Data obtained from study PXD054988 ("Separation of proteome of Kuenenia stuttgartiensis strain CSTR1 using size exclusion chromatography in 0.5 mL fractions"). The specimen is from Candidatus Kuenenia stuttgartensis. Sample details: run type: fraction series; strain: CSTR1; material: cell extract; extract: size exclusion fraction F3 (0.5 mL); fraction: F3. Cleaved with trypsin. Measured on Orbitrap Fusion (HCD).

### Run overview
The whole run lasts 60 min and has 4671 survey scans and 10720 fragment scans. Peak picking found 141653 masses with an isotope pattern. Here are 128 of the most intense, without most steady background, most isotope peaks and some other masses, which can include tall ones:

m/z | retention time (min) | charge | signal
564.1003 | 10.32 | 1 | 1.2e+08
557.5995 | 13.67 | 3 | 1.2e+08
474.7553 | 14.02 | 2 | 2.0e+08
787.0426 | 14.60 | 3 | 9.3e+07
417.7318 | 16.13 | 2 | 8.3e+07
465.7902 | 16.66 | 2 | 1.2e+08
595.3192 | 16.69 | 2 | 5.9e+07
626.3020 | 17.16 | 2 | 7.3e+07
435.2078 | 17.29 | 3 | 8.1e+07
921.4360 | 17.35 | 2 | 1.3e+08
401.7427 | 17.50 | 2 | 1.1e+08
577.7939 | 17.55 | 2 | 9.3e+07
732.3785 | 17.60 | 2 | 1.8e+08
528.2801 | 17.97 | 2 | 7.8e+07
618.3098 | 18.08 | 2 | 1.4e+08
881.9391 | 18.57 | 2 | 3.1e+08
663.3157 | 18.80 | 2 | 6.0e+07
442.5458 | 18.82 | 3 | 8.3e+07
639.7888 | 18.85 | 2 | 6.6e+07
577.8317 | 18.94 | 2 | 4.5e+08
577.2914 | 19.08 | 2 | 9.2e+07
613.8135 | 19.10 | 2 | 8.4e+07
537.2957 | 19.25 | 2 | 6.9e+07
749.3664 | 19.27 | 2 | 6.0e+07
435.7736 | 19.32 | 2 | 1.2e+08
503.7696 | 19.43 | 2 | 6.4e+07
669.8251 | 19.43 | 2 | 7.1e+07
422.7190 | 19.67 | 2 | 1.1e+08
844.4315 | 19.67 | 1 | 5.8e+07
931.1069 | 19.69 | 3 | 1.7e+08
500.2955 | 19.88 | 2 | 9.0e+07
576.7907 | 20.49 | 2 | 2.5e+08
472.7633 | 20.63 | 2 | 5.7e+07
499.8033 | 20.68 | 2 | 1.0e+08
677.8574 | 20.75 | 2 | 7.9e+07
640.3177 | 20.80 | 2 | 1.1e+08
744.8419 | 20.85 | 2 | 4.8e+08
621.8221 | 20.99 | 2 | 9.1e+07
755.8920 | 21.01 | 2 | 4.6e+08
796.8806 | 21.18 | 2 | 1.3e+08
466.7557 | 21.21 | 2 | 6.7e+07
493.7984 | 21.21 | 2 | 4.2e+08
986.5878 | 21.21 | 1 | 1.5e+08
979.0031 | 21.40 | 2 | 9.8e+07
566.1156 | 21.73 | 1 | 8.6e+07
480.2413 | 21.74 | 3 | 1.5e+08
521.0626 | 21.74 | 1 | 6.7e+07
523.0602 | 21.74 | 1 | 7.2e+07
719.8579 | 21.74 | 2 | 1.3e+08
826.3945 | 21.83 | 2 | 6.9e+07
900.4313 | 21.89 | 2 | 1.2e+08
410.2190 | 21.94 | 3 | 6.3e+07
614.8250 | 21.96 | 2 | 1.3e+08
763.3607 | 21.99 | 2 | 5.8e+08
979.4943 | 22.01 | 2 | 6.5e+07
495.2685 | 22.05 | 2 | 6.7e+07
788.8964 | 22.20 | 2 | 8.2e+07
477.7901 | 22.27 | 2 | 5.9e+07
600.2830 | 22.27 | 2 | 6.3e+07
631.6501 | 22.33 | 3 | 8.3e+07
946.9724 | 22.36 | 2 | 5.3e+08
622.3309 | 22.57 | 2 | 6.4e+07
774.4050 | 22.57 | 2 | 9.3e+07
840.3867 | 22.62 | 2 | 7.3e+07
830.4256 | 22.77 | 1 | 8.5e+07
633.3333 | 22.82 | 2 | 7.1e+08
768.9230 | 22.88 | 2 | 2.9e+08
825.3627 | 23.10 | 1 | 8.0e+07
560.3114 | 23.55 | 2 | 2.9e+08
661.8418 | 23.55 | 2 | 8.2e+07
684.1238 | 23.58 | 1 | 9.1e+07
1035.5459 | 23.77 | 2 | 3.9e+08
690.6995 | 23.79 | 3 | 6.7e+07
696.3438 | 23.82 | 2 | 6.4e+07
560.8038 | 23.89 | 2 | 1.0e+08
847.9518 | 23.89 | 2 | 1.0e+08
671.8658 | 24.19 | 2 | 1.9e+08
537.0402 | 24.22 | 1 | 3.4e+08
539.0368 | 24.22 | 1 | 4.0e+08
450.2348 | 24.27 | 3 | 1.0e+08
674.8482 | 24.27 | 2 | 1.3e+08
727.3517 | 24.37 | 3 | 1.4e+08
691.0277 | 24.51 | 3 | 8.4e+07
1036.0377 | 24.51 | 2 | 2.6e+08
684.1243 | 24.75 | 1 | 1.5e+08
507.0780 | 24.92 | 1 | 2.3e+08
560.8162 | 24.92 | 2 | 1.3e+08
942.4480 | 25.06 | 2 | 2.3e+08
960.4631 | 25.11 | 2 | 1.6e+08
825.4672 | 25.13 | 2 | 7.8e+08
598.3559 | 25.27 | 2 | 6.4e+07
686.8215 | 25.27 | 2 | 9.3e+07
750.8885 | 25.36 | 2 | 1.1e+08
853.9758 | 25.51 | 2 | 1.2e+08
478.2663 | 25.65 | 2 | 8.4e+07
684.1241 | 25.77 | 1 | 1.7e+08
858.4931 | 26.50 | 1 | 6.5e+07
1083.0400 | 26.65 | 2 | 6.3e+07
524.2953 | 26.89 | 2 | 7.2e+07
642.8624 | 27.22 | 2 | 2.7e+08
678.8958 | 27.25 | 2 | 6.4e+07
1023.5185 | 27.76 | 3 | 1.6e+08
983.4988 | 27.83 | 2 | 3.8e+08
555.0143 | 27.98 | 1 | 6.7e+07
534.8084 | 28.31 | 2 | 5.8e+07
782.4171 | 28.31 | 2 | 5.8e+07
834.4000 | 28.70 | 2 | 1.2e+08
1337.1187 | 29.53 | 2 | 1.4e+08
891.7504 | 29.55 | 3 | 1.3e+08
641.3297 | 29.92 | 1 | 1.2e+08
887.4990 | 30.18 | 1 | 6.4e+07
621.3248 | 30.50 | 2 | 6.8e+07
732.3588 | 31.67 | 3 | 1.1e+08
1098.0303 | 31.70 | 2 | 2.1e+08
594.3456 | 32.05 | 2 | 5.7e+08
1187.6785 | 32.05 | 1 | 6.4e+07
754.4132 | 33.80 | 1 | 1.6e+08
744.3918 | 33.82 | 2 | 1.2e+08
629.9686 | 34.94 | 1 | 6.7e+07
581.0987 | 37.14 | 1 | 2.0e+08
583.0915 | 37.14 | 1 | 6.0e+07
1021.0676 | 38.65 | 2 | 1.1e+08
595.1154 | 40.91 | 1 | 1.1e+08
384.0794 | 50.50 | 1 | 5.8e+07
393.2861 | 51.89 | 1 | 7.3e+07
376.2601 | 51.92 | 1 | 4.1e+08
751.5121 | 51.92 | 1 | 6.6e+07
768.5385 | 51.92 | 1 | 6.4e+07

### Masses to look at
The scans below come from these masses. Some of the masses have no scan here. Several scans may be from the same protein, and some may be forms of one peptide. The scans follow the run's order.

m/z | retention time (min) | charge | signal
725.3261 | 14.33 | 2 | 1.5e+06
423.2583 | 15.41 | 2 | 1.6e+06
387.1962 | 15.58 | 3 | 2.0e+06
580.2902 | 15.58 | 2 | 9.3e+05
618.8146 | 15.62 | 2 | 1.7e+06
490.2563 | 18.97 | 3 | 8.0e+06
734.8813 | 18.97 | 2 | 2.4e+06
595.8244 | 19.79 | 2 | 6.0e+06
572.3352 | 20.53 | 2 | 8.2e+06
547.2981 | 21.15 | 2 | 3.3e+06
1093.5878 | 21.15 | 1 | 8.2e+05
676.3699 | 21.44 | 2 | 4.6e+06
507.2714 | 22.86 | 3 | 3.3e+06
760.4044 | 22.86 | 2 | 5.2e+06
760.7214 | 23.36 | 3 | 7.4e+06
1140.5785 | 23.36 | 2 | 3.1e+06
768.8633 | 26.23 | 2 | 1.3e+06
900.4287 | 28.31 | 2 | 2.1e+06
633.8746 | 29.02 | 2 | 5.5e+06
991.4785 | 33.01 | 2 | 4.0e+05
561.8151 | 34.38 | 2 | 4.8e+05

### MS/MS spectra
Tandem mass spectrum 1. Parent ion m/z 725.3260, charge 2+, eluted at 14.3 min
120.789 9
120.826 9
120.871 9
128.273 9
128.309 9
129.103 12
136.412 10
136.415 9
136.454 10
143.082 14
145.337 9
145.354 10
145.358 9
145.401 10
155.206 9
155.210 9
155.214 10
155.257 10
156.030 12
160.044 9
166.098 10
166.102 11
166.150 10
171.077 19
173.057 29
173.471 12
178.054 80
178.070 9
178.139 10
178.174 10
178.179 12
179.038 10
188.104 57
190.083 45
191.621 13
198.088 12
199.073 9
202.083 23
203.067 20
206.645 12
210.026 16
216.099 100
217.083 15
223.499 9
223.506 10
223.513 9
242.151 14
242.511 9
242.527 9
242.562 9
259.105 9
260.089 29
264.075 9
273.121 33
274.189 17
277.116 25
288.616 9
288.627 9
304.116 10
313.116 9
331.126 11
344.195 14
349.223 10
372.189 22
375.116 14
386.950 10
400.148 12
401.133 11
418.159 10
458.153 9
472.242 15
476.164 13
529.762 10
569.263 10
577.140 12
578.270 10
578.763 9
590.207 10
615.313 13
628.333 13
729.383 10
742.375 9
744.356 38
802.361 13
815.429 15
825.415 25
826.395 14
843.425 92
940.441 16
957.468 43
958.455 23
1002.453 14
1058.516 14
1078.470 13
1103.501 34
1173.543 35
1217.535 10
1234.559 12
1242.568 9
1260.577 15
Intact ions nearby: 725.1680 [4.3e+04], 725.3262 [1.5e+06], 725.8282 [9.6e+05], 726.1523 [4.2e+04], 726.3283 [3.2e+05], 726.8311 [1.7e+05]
Interpretation: no confident match

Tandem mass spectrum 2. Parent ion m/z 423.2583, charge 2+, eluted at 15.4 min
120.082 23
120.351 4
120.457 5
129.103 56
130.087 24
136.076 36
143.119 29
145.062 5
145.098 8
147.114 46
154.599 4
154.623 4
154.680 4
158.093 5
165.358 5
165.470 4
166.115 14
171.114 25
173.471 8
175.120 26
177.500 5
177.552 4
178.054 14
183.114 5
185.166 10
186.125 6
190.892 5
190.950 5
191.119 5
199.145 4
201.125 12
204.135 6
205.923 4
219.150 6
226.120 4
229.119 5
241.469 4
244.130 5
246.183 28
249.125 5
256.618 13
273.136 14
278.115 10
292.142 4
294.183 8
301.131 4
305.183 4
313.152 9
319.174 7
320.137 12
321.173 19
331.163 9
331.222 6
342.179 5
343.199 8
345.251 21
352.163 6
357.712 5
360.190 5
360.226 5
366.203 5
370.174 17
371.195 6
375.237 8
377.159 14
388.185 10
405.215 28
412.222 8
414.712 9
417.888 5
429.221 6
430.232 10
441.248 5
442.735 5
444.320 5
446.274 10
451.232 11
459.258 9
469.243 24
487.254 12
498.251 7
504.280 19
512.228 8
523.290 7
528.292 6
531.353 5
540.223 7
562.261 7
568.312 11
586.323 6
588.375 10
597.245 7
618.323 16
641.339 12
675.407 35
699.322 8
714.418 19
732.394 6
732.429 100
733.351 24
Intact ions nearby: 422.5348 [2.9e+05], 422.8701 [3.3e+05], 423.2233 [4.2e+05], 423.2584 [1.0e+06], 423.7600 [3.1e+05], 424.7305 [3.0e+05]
Interpretation: IGSGSVVVK (high, 99%)
From: Serine acetyltransferase (cysE, Q1Q2R7, Kuenenia stuttgartiensis)
Interpreted peaks:
y1-H2O: 129.103
y1-NH3: 130.087
a2: 143.119
y1: 147.114
b2: 171.114
int GSV-H2O: 226.120
int GSV: 244.130
y2: 246.183
int SGSV: 331.163
int GSVV: 343.199
y3: 345.251
y8-H2O^2: 357.712
y4: 444.320
y5: 531.353
y6: 588.375
y7: 675.407
y8-H2O: 714.418
y8: 732.429

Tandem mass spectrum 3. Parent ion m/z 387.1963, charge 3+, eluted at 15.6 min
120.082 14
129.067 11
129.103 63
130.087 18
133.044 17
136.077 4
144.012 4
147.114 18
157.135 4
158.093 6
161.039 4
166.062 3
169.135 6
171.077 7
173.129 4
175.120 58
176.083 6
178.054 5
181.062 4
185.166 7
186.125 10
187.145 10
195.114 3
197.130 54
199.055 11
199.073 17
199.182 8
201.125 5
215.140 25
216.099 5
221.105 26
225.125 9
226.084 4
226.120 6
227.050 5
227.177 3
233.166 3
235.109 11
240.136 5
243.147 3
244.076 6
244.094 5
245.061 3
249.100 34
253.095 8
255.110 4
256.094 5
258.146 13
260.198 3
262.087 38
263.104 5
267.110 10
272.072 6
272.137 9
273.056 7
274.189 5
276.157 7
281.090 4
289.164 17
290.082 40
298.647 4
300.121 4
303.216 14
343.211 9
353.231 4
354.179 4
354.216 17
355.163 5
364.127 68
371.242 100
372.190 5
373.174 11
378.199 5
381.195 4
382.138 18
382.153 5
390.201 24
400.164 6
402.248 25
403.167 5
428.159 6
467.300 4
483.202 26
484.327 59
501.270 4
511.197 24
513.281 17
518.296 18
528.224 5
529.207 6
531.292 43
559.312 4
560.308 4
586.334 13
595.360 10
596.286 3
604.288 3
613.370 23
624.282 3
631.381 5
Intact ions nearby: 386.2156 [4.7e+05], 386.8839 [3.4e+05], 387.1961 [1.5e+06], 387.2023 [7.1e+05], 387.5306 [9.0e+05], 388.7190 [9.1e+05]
Interpretation: EHDFIKNEK (high, 99%)
From: Putative cytochrome c (CII) (cyt_C2, Q1PZB6, Kuenenia stuttgartiensis)
Interpreted peaks:
imm(F): 120.082
y1-H2O: 129.103
y1-NH3: 130.087
y1: 147.114
b2-H2O: 249.100
y2-H2O: 258.146
b2: 267.110
y2: 276.157
b3-H2O: 364.127
y3-H2O: 372.190
y3-NH3: 373.174
prec-H2O^3: 381.195
b3: 382.138
y3: 390.201
int HDF: 400.164
y4-NH3: 501.270
b4-H2O: 511.197
y4: 518.296
b4: 529.207
y5-H2O: 613.370
b5-H2O: 624.282
y5: 631.381

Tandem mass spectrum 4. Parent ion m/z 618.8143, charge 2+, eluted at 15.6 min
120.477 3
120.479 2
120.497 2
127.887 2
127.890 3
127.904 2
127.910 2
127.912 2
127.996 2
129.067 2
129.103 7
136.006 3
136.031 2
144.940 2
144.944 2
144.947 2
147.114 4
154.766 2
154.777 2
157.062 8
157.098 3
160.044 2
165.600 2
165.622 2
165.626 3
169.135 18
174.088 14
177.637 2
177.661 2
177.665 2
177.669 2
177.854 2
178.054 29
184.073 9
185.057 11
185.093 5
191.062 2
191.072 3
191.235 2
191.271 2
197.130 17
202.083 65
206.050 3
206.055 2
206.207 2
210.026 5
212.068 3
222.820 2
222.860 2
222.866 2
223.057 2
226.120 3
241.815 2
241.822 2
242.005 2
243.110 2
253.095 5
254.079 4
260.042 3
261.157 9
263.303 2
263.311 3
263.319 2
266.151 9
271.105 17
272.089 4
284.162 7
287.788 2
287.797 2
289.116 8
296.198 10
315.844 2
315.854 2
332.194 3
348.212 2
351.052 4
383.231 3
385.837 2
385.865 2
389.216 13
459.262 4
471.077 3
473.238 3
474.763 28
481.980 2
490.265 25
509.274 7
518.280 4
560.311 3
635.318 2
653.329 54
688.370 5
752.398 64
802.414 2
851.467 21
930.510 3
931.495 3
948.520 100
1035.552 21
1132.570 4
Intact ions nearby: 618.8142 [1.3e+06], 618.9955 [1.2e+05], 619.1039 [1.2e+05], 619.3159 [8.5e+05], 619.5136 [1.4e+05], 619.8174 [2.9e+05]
Interpretation: NSSPVVYTGANK (high, 99%)
From: Putative cytochrome c (CII) (cyt_C2, Q1PZB6, Kuenenia stuttgartiensis)
Interpreted peaks:
int GA: 129.067
y1-H2O: 129.103
y1: 147.114
int SP-CO: 157.098
int PV-CO: 169.135
a2: 174.088
b2-H2O: 184.073
b2-NH3: 185.057
int SP: 185.093
int PV: 197.130
b2: 202.083
int GAN: 243.110
y2: 261.157
int SPV-H2O: 266.151
b3-H2O: 271.105
b3-NH3: 272.089
int SPV: 284.162
b3: 289.116
int PVV: 296.198
y3: 332.194
int SPVV: 383.231
y4: 389.216
int PVVY: 459.262
y5-NH3: 473.238
y9^2: 474.763
y5: 490.265
y10-H2O^2: 509.274
y10^2: 518.280
int PVVYT: 560.311
y6-H2O: 635.318
y6: 653.329
y7: 752.398
y8: 851.467
y9-H2O: 930.510
y9-NH3: 931.495
y9: 948.520
y10: 1035.552

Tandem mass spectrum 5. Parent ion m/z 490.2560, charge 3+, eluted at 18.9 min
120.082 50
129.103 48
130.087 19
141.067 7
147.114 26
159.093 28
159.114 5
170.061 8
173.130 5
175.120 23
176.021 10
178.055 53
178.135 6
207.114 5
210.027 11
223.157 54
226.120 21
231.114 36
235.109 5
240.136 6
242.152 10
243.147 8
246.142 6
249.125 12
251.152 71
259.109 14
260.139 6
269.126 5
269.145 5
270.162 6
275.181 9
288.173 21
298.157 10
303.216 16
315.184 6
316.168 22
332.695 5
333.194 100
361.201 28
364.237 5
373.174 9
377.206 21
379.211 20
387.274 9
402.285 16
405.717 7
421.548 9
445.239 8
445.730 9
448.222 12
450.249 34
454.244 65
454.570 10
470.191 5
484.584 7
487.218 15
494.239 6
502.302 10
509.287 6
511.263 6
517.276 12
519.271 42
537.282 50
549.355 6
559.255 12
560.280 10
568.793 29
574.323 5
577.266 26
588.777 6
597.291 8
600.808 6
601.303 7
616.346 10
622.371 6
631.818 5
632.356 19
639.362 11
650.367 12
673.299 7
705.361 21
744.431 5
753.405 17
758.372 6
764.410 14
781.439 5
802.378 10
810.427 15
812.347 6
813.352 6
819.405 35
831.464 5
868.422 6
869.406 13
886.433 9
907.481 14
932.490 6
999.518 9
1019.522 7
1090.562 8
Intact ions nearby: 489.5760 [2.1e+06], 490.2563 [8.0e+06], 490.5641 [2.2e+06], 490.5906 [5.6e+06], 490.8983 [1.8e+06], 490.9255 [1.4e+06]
Interpretation: HLQASINKEDWK (high, 99%)
From: Putative cytochrome c (CII) (cyt_C2, Q1PZB6, Kuenenia stuttgartiensis)
Interpreted peaks:
y1-H2O: 129.103
y1-NH3: 130.087
y1: 147.114
imm(W): 159.093
a2: 223.157
int LQ: 242.152
int NK: 243.147
b2: 251.152
b5-H2O^2: 260.139
b5^2: 269.145
y2-H2O: 315.184
y2-NH3: 316.168
y2: 333.194
b3-H2O: 361.201
int KED: 373.174
b3: 379.211
y3: 448.222
b4: 450.249
prec-NH3^3: 484.584
int NKED: 487.218
a5: 509.287
b5-H2O: 519.271
b5: 537.282
y4-H2O: 559.255
b10-NH3^2: 560.280
b10^2: 568.793
y4: 577.266
y10-H2O^2: 600.808
y10-NH3^2: 601.303
a6: 622.371
b6-H2O: 632.356
b6: 650.367
y5: 705.361
b7: 764.410
y6-NH3: 802.378
y6: 819.405
y7: 932.490
y8: 1019.522
y9: 1090.562

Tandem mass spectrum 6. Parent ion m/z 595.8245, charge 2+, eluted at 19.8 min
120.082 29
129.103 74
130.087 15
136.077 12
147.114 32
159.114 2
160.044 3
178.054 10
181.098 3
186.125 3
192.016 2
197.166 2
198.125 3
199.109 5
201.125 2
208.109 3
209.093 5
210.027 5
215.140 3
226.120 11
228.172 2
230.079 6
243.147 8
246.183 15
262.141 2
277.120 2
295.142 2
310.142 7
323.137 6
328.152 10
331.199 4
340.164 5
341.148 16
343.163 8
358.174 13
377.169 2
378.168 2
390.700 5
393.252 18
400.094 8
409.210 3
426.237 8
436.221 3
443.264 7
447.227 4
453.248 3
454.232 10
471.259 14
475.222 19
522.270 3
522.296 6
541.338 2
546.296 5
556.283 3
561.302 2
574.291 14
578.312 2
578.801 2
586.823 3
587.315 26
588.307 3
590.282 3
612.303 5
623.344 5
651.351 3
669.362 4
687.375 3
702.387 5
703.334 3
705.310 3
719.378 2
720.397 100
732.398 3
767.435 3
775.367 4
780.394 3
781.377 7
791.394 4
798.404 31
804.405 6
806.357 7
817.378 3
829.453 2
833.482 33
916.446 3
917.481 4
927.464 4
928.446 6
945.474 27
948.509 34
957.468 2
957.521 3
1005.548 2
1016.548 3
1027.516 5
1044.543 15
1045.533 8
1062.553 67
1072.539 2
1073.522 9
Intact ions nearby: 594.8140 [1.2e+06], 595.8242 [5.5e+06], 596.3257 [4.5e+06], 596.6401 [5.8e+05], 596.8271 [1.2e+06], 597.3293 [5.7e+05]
Interpretation: KNDLPTEFVK (high, 99%)
From: Putative cytochrome c (CII) (cyt_C2, Q1PZB6, Kuenenia stuttgartiensis)
Interpreted peaks:
imm(F): 120.082
y1-H2O: 129.103
y1-NH3: 130.087
y1: 147.114
int PT-H2O: 181.098
int PT: 199.109
b2-NH3: 226.120
y2-H2O: 228.172
int ND: 230.079
b2: 243.147
y2: 246.183
int EF: 277.120
int PTE-H2O: 310.142
int PTE: 328.152
b3-H2O: 340.164
b3-NH3: 341.148
int NDL: 343.163
b3: 358.174
int TEF: 378.168
b7-H2O^2: 390.700
y3: 393.252
a4: 443.264
b4-H2O: 453.248
b4-NH3: 454.232
b4: 471.259
int PTEF: 475.222
y4: 522.296
int PTEFV: 574.291
prec-H2O^2: 586.823
prec-NH3^2: 587.315
y5: 623.344
b6-H2O: 651.351
b6: 669.362
y6-H2O: 702.387
y6: 720.397
b7-H2O: 780.394
b7-NH3: 781.377
b7: 798.404
y7: 833.482
a8: 917.481
b8-H2O: 927.464
b8-NH3: 928.446
b8: 945.474
y8: 948.509
a9: 1016.548
b9-NH3: 1027.516
b9: 1044.543
y9-NH3: 1045.533
y9: 1062.553

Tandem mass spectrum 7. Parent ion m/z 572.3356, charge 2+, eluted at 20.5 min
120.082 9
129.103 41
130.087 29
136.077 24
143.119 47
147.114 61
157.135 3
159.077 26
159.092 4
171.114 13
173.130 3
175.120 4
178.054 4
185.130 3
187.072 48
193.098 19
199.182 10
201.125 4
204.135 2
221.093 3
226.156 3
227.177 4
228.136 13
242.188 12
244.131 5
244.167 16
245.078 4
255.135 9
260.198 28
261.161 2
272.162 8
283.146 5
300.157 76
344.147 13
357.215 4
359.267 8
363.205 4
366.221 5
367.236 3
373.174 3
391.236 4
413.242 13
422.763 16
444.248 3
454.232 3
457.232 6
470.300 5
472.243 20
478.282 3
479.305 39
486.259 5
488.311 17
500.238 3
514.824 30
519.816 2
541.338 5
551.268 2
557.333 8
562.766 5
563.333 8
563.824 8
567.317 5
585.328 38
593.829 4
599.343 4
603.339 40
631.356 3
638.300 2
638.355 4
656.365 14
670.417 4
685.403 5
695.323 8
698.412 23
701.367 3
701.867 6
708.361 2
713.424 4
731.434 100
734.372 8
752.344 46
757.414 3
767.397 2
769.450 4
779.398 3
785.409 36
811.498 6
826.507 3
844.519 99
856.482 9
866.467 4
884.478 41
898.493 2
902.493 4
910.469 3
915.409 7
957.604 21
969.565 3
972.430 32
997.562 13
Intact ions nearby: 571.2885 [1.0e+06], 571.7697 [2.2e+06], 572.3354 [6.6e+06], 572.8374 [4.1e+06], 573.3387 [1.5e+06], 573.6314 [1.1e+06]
Interpretation: DALLKDEVIK (high, 99%)
From: Putative membrane protein (KsCSTR_19070, Q1Q2F9, Kuenenia stuttgartiensis)
Interpreted peaks:
y1-H2O: 129.103
y1-NH3: 130.087
y1: 147.114
int AL-CO: 157.135
a2: 159.077
int AL: 185.130
b2: 187.072
int LL-CO: 199.182
int LL: 227.177
y2-H2O: 242.188
int KD: 244.131
int DE: 245.078
y2: 260.198
a3: 272.162
b3: 300.157
int DEV: 344.147
y6-H2O^2: 357.215
y3: 359.267
y6^2: 366.221
int KDE: 373.174
b4: 413.242
y7^2: 422.763
int DEVI: 457.232
y4-H2O: 470.300
int KDEV: 472.243
y8^2: 479.305
int LKDE: 486.259
y4: 488.311
y9^2: 514.824
b5: 541.338
prec-H2O^2: 563.333
prec-NH3^2: 563.824
y5-H2O: 585.328
y5: 603.339
b6-H2O: 638.355
b6: 656.365
y6-H2O: 713.424
y6: 731.434
a7: 757.414
b7-H2O: 767.397
b7: 785.409
y7-H2O: 826.507
y7: 844.519
a8: 856.482
b8-H2O: 866.467
b8: 884.478
y8: 957.604
a9: 969.565
b9: 997.562

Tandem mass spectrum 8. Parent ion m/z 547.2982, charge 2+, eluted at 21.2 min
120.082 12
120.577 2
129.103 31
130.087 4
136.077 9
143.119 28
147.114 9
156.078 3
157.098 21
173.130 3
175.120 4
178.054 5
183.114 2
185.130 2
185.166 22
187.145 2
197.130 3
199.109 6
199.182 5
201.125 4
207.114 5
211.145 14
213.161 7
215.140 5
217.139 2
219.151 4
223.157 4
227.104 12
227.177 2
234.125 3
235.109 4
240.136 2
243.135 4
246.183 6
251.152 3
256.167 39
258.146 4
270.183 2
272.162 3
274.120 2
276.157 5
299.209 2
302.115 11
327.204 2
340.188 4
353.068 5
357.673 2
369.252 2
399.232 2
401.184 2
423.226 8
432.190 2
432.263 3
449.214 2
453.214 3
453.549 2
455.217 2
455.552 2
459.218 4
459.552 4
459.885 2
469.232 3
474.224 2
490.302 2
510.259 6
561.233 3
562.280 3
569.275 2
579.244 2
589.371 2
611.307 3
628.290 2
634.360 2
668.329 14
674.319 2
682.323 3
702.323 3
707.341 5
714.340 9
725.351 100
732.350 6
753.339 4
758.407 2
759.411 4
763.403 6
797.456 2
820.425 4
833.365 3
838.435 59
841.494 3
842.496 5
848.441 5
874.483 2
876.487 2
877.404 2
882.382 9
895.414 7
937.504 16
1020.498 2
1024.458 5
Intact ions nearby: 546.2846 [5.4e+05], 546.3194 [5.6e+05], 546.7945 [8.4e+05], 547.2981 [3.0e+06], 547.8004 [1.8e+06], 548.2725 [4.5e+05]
Interpretation: GVVLGGTSFEK (high, 99%)
From: Serine acetyltransferase (cysE, Q1Q2R7, Kuenenia stuttgartiensis)
Interpreted peaks:
imm(F): 120.082
a2: 129.103
y1-NH3: 130.087
y1: 147.114
b2: 157.098
int VL-CO: 185.166
int SF-CO: 207.114
int VL: 213.161
int SF: 235.109
b3: 256.167
y2-H2O: 258.146
int VLG: 270.183
y2: 276.157
int VLGG: 327.204
b4: 369.252
y3: 423.226
y4: 510.259
y5: 611.307
y6: 668.329
y7-H2O: 707.341
y7: 725.351
y8-H2O: 820.425
y8: 838.435
y9: 937.504

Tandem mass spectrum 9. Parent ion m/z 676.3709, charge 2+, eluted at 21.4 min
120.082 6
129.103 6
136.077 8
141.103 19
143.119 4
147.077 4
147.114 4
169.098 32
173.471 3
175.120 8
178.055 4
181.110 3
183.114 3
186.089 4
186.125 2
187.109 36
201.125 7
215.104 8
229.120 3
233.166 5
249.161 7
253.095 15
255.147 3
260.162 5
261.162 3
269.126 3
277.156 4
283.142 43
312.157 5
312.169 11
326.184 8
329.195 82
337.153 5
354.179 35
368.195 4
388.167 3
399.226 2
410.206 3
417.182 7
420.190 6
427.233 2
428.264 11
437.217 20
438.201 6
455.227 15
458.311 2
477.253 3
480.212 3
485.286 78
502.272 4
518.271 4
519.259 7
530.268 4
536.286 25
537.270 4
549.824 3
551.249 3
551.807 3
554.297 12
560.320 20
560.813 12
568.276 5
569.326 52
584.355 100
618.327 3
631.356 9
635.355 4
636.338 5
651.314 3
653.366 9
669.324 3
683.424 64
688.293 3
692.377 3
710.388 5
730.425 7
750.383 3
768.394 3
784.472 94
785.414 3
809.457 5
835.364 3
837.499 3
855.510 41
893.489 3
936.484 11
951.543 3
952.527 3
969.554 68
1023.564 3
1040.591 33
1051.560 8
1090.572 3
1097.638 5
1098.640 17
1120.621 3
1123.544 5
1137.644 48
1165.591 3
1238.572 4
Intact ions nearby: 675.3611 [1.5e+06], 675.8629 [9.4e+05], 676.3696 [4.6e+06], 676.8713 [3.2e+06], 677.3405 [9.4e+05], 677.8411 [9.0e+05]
Interpretation: DVPANATVVGVPGR (high, 99%)
From: Serine acetyltransferase (cysE, Q1Q2R7, Kuenenia stuttgartiensis)
Interpreted peaks:
int PA-CO: 141.103
int PA: 169.098
y1: 175.120
int TV-H2O: 183.114
int AN: 186.089
a2: 187.109
int TV: 201.125
b2: 215.104
int PAN: 283.142
b3: 312.157
y3-NH3: 312.169
y3: 329.195
int PANA: 354.179
y4: 428.264
int PANAT: 455.227
b5-NH3: 480.212
y5: 485.286
b6-NH3: 551.249
int PANATV: 554.297
y12-H2O^2: 560.320
y12-NH3^2: 560.813
b6: 568.276
y12^2: 569.326
y6: 584.355
b7-H2O: 651.314
b7: 669.324
y7: 683.424
b8-H2O: 750.383
b8: 768.394
y8: 784.472
y9-H2O: 837.499
y9: 855.510
y10-H2O: 951.543
y10-NH3: 952.527
y10: 969.554
y11: 1040.591
y12: 1137.644

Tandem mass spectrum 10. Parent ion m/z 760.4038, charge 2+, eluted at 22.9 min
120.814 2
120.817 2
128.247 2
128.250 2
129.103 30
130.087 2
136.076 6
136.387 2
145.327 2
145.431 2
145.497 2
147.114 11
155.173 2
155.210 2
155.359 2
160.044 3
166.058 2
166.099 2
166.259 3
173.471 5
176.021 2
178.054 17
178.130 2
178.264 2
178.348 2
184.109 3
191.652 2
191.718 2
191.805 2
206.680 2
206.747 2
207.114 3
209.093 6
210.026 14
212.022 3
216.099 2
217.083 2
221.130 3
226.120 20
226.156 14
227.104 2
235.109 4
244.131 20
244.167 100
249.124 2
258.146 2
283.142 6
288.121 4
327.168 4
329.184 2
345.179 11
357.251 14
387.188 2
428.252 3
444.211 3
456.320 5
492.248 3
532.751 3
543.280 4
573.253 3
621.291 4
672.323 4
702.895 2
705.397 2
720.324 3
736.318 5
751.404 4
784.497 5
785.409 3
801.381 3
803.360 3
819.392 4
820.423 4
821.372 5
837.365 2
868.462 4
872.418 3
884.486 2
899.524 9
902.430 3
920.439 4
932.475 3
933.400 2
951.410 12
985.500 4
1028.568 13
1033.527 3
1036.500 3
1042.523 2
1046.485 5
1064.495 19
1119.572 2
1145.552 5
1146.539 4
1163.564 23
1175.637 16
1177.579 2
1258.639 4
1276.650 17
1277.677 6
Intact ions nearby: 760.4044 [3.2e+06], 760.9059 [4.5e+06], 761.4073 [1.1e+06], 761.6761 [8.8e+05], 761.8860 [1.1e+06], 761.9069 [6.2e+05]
Interpretation: DKTFEDTNIVIPK (high, 99%)
From: Methyltransferase type 11 domain-containing protein (KsCSTR_34600, A0A6G7GU90, Kuenenia stuttgartiensis)
Interpreted peaks:
y1-H2O: 129.103
y1-NH3: 130.087
y1: 147.114
int TN: 216.099
int DT: 217.083
int TF-CO: 221.130
b2-H2O: 226.120
y2-H2O: 226.156
b2-NH3: 227.104
b2: 244.131
y2: 244.167
int TF: 249.124
b3-H2O: 327.168
int TNI: 329.184
b3: 345.179
y3: 357.251
int TNIV: 428.252
int DTNI: 444.211
y4: 456.320
b4: 492.248
b9^2: 532.751
b5: 621.291
y12^2: 702.895
b6: 736.318
prec-H2O^2: 751.404
y7: 784.497
b7: 837.365
y8: 899.524
b8-H2O: 933.400
b8: 951.410
y9: 1028.568
a9: 1036.500
b9-H2O: 1046.485
b9: 1064.495
b10-H2O: 1145.552
b10-NH3: 1146.539
b10: 1163.564
y10: 1175.637
b11-H2O: 1258.639
b11: 1276.650

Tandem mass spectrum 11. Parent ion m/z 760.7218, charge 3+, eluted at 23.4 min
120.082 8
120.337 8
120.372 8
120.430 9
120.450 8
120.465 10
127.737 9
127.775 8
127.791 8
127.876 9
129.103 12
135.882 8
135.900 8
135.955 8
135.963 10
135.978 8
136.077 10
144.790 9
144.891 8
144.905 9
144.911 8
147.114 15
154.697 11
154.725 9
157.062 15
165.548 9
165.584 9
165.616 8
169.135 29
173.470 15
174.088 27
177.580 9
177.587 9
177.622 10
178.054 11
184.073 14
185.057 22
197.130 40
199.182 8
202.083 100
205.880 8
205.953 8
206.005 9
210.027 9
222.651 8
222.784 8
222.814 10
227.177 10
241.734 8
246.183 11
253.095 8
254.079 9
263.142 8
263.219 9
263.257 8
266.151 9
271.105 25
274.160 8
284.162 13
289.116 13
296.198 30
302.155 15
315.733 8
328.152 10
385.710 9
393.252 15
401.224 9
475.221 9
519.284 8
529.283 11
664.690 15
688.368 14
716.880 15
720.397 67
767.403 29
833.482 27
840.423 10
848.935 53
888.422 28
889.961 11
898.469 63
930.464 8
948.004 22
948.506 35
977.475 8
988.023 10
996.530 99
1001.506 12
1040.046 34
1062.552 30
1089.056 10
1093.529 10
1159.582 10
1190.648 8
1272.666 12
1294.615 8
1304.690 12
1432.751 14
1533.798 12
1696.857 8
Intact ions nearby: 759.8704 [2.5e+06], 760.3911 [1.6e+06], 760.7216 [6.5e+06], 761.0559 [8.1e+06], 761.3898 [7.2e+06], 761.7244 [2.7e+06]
Against scan 4, the neutral mass is about 1043.53 Da heavier. Shared peaks include that scan's b2, b3 and y1. Shifted by that mass, divided by the ion's charge: that scan's y2 to 1304.690 (y11 here), y4 to 1432.751 (y13 here), y5 to 1533.798 (y14 here), y6 to 1696.857 (y15 here), y9^2 to 996.530 (y18^2 here).
Interpretation: NSSPVVYTGANKNDLPTEFVK (high, 99%)
From: Putative cytochrome c (CII) (cyt_C2, Q1PZB6, Kuenenia stuttgartiensis)
Interpreted peaks:
imm(F): 120.082
y1-H2O: 129.103
imm(Y): 136.077
y1: 147.114
a2: 174.088
b2-H2O: 184.073
b2-NH3: 185.057
y3^2: 197.130
b2: 202.083
y2: 246.183
int VY: 263.142
int SPV-H2O: 266.151
b3-H2O: 271.105
int SPV: 284.162
b3: 289.116
int PVV: 296.198
int PTE: 328.152
y3: 393.252
int PTEF: 475.221
y18^3: 664.690
y12^2: 688.368
y13^2: 716.880
y6: 720.397
y14^2: 767.403
y7: 833.482
y15-NH3^2: 840.423
y15^2: 848.935
b9-NH3: 888.422
y16-NH3^2: 889.961
y16^2: 898.469
y17^2: 948.004
y8: 948.506
y18-NH3^2: 988.023
y18^2: 996.530
y19^2: 1040.046
y9: 1062.552
y10: 1190.648
y11: 1304.690
y13: 1432.751
y14: 1533.798
y15: 1696.857

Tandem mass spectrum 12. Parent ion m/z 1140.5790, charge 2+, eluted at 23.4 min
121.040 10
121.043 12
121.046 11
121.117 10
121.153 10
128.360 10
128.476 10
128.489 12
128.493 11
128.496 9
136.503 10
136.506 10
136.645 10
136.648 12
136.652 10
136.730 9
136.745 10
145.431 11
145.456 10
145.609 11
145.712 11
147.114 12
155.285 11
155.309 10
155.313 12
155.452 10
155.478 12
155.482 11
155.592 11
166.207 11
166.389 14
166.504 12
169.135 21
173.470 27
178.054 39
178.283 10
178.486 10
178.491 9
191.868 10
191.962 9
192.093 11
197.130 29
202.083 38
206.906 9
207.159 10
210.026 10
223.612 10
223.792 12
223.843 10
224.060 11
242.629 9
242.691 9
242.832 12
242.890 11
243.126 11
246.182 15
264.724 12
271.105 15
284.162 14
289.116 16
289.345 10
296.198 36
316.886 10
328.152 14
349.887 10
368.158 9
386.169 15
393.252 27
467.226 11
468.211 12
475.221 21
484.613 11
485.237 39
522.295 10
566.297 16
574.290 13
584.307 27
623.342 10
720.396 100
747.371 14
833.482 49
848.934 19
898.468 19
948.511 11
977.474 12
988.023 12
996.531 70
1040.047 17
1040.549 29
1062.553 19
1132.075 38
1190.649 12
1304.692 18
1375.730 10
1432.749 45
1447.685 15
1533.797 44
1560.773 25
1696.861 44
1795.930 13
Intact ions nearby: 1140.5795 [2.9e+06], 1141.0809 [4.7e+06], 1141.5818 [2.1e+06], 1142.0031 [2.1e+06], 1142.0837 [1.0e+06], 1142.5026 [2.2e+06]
Same neutral mass as scan 11, in a different charge state and at about the same time. The peaks in common include that scan's y11, y13, y14, y15, y15^2, y16^2, y18^2 and y19^2.
Interpretation: NSSPVVYTGANKNDLPTEFVK (high, 99%)
From: Putative cytochrome c (CII) (cyt_C2, Q1PZB6, Kuenenia stuttgartiensis)
Interpreted peaks:
y1: 147.114
int PV-CO: 169.135
int PV: 197.130
b2: 202.083
y2: 246.182
b3-H2O: 271.105
int SPV: 284.162
b3: 289.116
int PVV: 296.198
int PTE: 328.152
b4-H2O: 368.158
b4: 386.169
y3: 393.252
b5-H2O: 467.226
b5-NH3: 468.211
int PTEF: 475.221
b5: 485.237
y4: 522.295
b6-H2O: 566.297
int PTEFV: 574.290
b6: 584.307
y5: 623.342
y6: 720.396
b7: 747.371
y7: 833.482
y15^2: 848.934
y16^2: 898.468
y8: 948.511
y18-NH3^2: 988.023
y18^2: 996.531
y19^2: 1040.047
y19^2 iso1: 1040.549
y9: 1062.553
prec-NH3^2: 1132.075
y10: 1190.649
y11: 1304.692
y12: 1375.730
y13: 1432.749
b14: 1447.685
y14: 1533.797
b15: 1560.773
y15: 1696.861
y16: 1795.930

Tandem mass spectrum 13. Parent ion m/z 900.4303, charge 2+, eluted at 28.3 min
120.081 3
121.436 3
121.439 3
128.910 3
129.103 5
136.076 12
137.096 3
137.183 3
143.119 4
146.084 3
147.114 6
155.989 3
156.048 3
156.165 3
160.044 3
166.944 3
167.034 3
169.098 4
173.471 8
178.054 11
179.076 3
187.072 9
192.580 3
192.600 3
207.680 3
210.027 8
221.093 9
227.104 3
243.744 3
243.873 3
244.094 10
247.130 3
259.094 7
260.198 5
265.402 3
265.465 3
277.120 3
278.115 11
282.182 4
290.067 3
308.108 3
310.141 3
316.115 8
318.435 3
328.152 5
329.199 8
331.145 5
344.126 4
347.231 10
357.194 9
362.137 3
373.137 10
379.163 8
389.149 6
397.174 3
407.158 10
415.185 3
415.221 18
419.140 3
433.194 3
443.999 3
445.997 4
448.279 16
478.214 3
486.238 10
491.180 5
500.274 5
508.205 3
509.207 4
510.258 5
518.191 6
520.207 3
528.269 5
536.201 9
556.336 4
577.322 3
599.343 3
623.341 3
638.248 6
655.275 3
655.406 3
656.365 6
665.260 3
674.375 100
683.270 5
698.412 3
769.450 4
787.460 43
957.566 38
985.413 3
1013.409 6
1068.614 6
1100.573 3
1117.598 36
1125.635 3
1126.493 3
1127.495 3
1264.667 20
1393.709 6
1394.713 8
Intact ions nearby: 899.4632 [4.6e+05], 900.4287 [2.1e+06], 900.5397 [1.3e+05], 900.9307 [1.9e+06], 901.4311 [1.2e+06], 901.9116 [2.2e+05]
Interpretation: YGGEEFC[Carbamidomethyl]GILPETSLK (high, 99%)
From: diguanylate cyclase (KsCSTR_08170, Q1PZC0, Kuenenia stuttgartiensis)
Interpreted peaks:
imm(F): 120.081
y1-H2O: 129.103
imm(Y): 136.076
y1: 147.114
int GE: 187.072
b2: 221.093
int PE: 227.104
int GGE: 244.094
int EE: 259.094
y2: 260.198
int EF: 277.120
b3: 278.115
int FC[Carbamidomethyl]: 308.108
int PET-H2O: 310.141
int GEE: 316.115
int PET: 328.152
int C[Carbamidomethyl]GI: 331.145
y3: 347.231
int GGEE: 373.137
a4: 379.163
b4-H2O: 389.149
b4: 407.158
int PETS: 415.185
y4: 448.279
int FC[Carbamidomethyl]GI: 478.214
a5: 508.205
b5-H2O: 518.191
int PETSL: 528.269
b5: 536.201
y5: 577.322
a6: 655.275
y6-H2O: 656.365
b6-H2O: 665.260
y6: 674.375
b6: 683.270
y7-H2O: 769.450
y7: 787.460
y9: 957.566
a9: 985.413
b9: 1013.409
y10-NH3: 1100.573
y10: 1117.598
b10: 1126.493
b10 iso1: 1127.495
y11: 1264.667
y12: 1393.709
y12 iso1: 1394.713

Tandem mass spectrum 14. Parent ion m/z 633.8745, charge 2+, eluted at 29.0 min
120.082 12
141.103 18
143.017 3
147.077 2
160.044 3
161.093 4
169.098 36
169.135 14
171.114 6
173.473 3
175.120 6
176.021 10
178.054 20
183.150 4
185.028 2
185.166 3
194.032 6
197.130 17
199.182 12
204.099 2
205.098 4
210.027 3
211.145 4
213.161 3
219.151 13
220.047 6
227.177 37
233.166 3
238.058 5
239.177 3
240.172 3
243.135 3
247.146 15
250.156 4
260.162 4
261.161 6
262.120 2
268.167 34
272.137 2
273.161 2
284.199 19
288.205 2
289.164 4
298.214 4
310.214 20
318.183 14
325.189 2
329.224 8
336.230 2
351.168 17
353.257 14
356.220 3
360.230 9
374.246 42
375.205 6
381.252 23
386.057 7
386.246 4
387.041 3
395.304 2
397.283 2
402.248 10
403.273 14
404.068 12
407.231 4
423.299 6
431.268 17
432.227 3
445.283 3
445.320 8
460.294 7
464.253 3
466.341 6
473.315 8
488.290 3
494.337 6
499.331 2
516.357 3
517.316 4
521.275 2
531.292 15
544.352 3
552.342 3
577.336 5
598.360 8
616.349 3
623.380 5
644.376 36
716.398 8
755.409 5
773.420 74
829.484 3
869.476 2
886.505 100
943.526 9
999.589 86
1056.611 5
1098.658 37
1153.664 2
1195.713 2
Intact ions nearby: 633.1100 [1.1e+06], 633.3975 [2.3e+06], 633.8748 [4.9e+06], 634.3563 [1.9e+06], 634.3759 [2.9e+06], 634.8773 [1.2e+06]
Interpretation: IPINIGELEIR (fairly high, 90%)
From: Uncharacterized protein (KsCSTR_46490, A0A6G7GXU0, Kuenenia stuttgartiensis)
Interpreted peaks:
y1: 175.120
a2: 183.150
b2: 211.145
y2: 288.205
y10^2: 577.336
y6: 716.398
y7: 829.484
y8: 943.526
y9: 1056.611
y10: 1153.664

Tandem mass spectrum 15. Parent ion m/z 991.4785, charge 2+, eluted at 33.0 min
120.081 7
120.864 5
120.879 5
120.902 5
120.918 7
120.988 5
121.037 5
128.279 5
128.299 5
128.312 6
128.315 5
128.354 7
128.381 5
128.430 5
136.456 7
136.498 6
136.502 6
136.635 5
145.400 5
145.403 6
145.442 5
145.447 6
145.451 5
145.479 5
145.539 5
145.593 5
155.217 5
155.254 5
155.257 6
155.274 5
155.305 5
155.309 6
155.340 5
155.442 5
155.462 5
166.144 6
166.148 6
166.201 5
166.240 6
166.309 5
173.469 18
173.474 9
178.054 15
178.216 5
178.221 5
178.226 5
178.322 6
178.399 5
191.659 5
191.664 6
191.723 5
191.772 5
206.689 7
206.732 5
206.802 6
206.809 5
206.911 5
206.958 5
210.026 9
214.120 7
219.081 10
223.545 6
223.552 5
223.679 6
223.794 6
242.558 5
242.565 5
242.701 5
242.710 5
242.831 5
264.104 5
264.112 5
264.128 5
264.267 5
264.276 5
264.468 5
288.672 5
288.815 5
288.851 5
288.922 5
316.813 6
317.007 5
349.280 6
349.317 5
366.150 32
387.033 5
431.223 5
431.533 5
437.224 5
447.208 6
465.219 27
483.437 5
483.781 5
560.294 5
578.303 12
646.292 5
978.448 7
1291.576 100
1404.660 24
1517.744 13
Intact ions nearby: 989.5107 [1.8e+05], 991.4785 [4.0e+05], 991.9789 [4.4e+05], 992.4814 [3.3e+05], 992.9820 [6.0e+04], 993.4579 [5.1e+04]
Interpretation: SMFVILPSEWYENNPR (fairly high, 90%)
From: Putative lipopolysaccharide N-acetylglucosaminyltransferase (KsCSTR_35020, Q1Q6V4, Kuenenia stuttgartiensis)
Interpreted peaks:
imm(F): 120.081
b2: 219.081
b3: 366.150
a4: 437.224
b4-H2O: 447.208
b4: 465.219
b5-H2O: 560.294
b5: 578.303
y10^2: 646.292
y7: 978.448
y10: 1291.576
y11: 1404.660
y12: 1517.744

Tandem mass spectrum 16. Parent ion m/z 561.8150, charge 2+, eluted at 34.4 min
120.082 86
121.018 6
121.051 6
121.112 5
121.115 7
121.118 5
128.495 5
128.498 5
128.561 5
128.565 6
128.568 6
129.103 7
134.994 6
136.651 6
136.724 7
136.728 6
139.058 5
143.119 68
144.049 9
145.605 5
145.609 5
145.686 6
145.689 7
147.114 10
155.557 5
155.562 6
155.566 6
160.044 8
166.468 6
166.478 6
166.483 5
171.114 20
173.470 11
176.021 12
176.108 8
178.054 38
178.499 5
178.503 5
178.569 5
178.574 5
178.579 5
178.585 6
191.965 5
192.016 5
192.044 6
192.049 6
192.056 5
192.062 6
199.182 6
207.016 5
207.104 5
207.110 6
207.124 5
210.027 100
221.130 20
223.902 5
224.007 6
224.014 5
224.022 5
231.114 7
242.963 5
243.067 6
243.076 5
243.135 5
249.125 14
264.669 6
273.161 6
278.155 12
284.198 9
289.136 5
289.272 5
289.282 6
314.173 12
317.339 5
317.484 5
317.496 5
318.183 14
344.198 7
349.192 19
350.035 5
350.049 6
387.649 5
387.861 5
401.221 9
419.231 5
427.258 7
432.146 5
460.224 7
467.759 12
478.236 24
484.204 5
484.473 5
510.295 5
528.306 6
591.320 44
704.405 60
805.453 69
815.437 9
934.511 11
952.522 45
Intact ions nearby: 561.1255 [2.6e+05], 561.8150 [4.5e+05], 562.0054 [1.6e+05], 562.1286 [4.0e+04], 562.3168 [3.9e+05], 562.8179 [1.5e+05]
Interpretation: GLFTLIEAMK (high, 99%)
From: Putative lipopolysaccharide N-acetylglucosaminyltransferase (KsCSTR_35020, Q1Q6V4, Kuenenia stuttgartiensis)
Interpreted peaks:
imm(F): 120.082
y1-H2O: 129.103
a2: 143.119
y1: 147.114
b2: 171.114
int FT-CO: 221.130
int FT-H2O: 231.114
int IE: 243.135
int FT: 249.125
y2: 278.155
int IEA: 314.173
b3: 318.183
y3: 349.192
b4-H2O: 401.221
b4: 419.231
int LIEA: 427.258
y4-H2O: 460.224
y8-H2O^2: 467.759
y4: 478.236
y5: 591.320
y6: 704.405
y7: 805.453
y8-H2O: 934.511
y8: 952.522

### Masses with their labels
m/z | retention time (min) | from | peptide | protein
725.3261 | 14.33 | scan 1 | unassigned | -
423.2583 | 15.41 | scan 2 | IGSGSVVVK | cysE
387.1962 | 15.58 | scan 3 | EHDFIKNEK | Putative cytochrome c (CII) (Q1PZB6)
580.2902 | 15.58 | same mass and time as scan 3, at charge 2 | EHDFIKNEK | Putative cytochrome c (CII) (Q1PZB6)
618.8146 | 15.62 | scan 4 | NSSPVVYTGANK | Putative cytochrome c (CII) (Q1PZB6)
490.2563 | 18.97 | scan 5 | HLQASINKEDWK | Putative cytochrome c (CII) (Q1PZB6)
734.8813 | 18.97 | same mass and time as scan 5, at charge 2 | HLQASINKEDWK | Putative cytochrome c (CII) (Q1PZB6)
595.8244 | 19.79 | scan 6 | KNDLPTEFVK | Putative cytochrome c (CII) (Q1PZB6)
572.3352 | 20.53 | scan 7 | DALLKDEVIK | Putative membrane protein (Q1Q2F9)
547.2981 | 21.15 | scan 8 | GVVLGGTSFEK | cysE
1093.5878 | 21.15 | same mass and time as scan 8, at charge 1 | GVVLGGTSFEK | cysE
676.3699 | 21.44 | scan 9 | DVPANATVVGVPGR | cysE
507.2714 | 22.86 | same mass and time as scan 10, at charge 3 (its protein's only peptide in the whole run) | DKTFEDTNIVIPK | Methyltransferase type 11 domain-containing protein (A0A6G7GU90) (rests on one peptide)
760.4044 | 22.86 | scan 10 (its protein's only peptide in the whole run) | DKTFEDTNIVIPK | Methyltransferase type 11 domain-containing protein (A0A6G7GU90) (rests on one peptide)
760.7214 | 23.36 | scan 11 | NSSPVVYTGANKNDLPTEFVK | Putative cytochrome c (CII) (Q1PZB6)
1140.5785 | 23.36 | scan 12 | NSSPVVYTGANKNDLPTEFVK | Putative cytochrome c (CII) (Q1PZB6)
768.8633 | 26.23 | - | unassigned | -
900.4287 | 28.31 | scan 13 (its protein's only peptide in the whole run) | YGGEEFC[Carbamidomethyl]GILPETSLK | diguanylate cyclase (Q1PZC0) (rests on one peptide)
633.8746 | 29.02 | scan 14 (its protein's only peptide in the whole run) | IPINIGELEIR | Uncharacterized protein (A0A6G7GXU0) (rests on one peptide)
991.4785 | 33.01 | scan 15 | SMFVILPSEWYENNPR | Putative lipopolysaccharide N-acetylglucosaminyltransferase (Q1Q6V4)
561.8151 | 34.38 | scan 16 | GLFTLIEAMK | Putative lipopolysaccharide N-acetylglucosaminyltransferase (Q1Q6V4)

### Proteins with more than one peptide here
- Scans 2, 8 and 9: 3 peptides of Serine acetyltransferase (cysE, Q1Q2R7, Kuenenia stuttgartiensis). These scans cover residues 103-113 and 144-166 of its 245 residues.
- Scans 3, 4, 5, 6, 11 and 12: 5 peptides of Putative cytochrome c (CII) (cyt_C2, Q1PZB6, Kuenenia stuttgartiensis). These scans cover residues 44-52, 67-78 and 89-109 of its 162 residues.
- Scans 15 and 16: 2 peptides of Putative lipopolysaccharide N-acetylglucosaminyltransferase (KsCSTR_35020, Q1Q6V4, Kuenenia stuttgartiensis). These scans cover residues 244-253 and 301-316 of its 404 residues.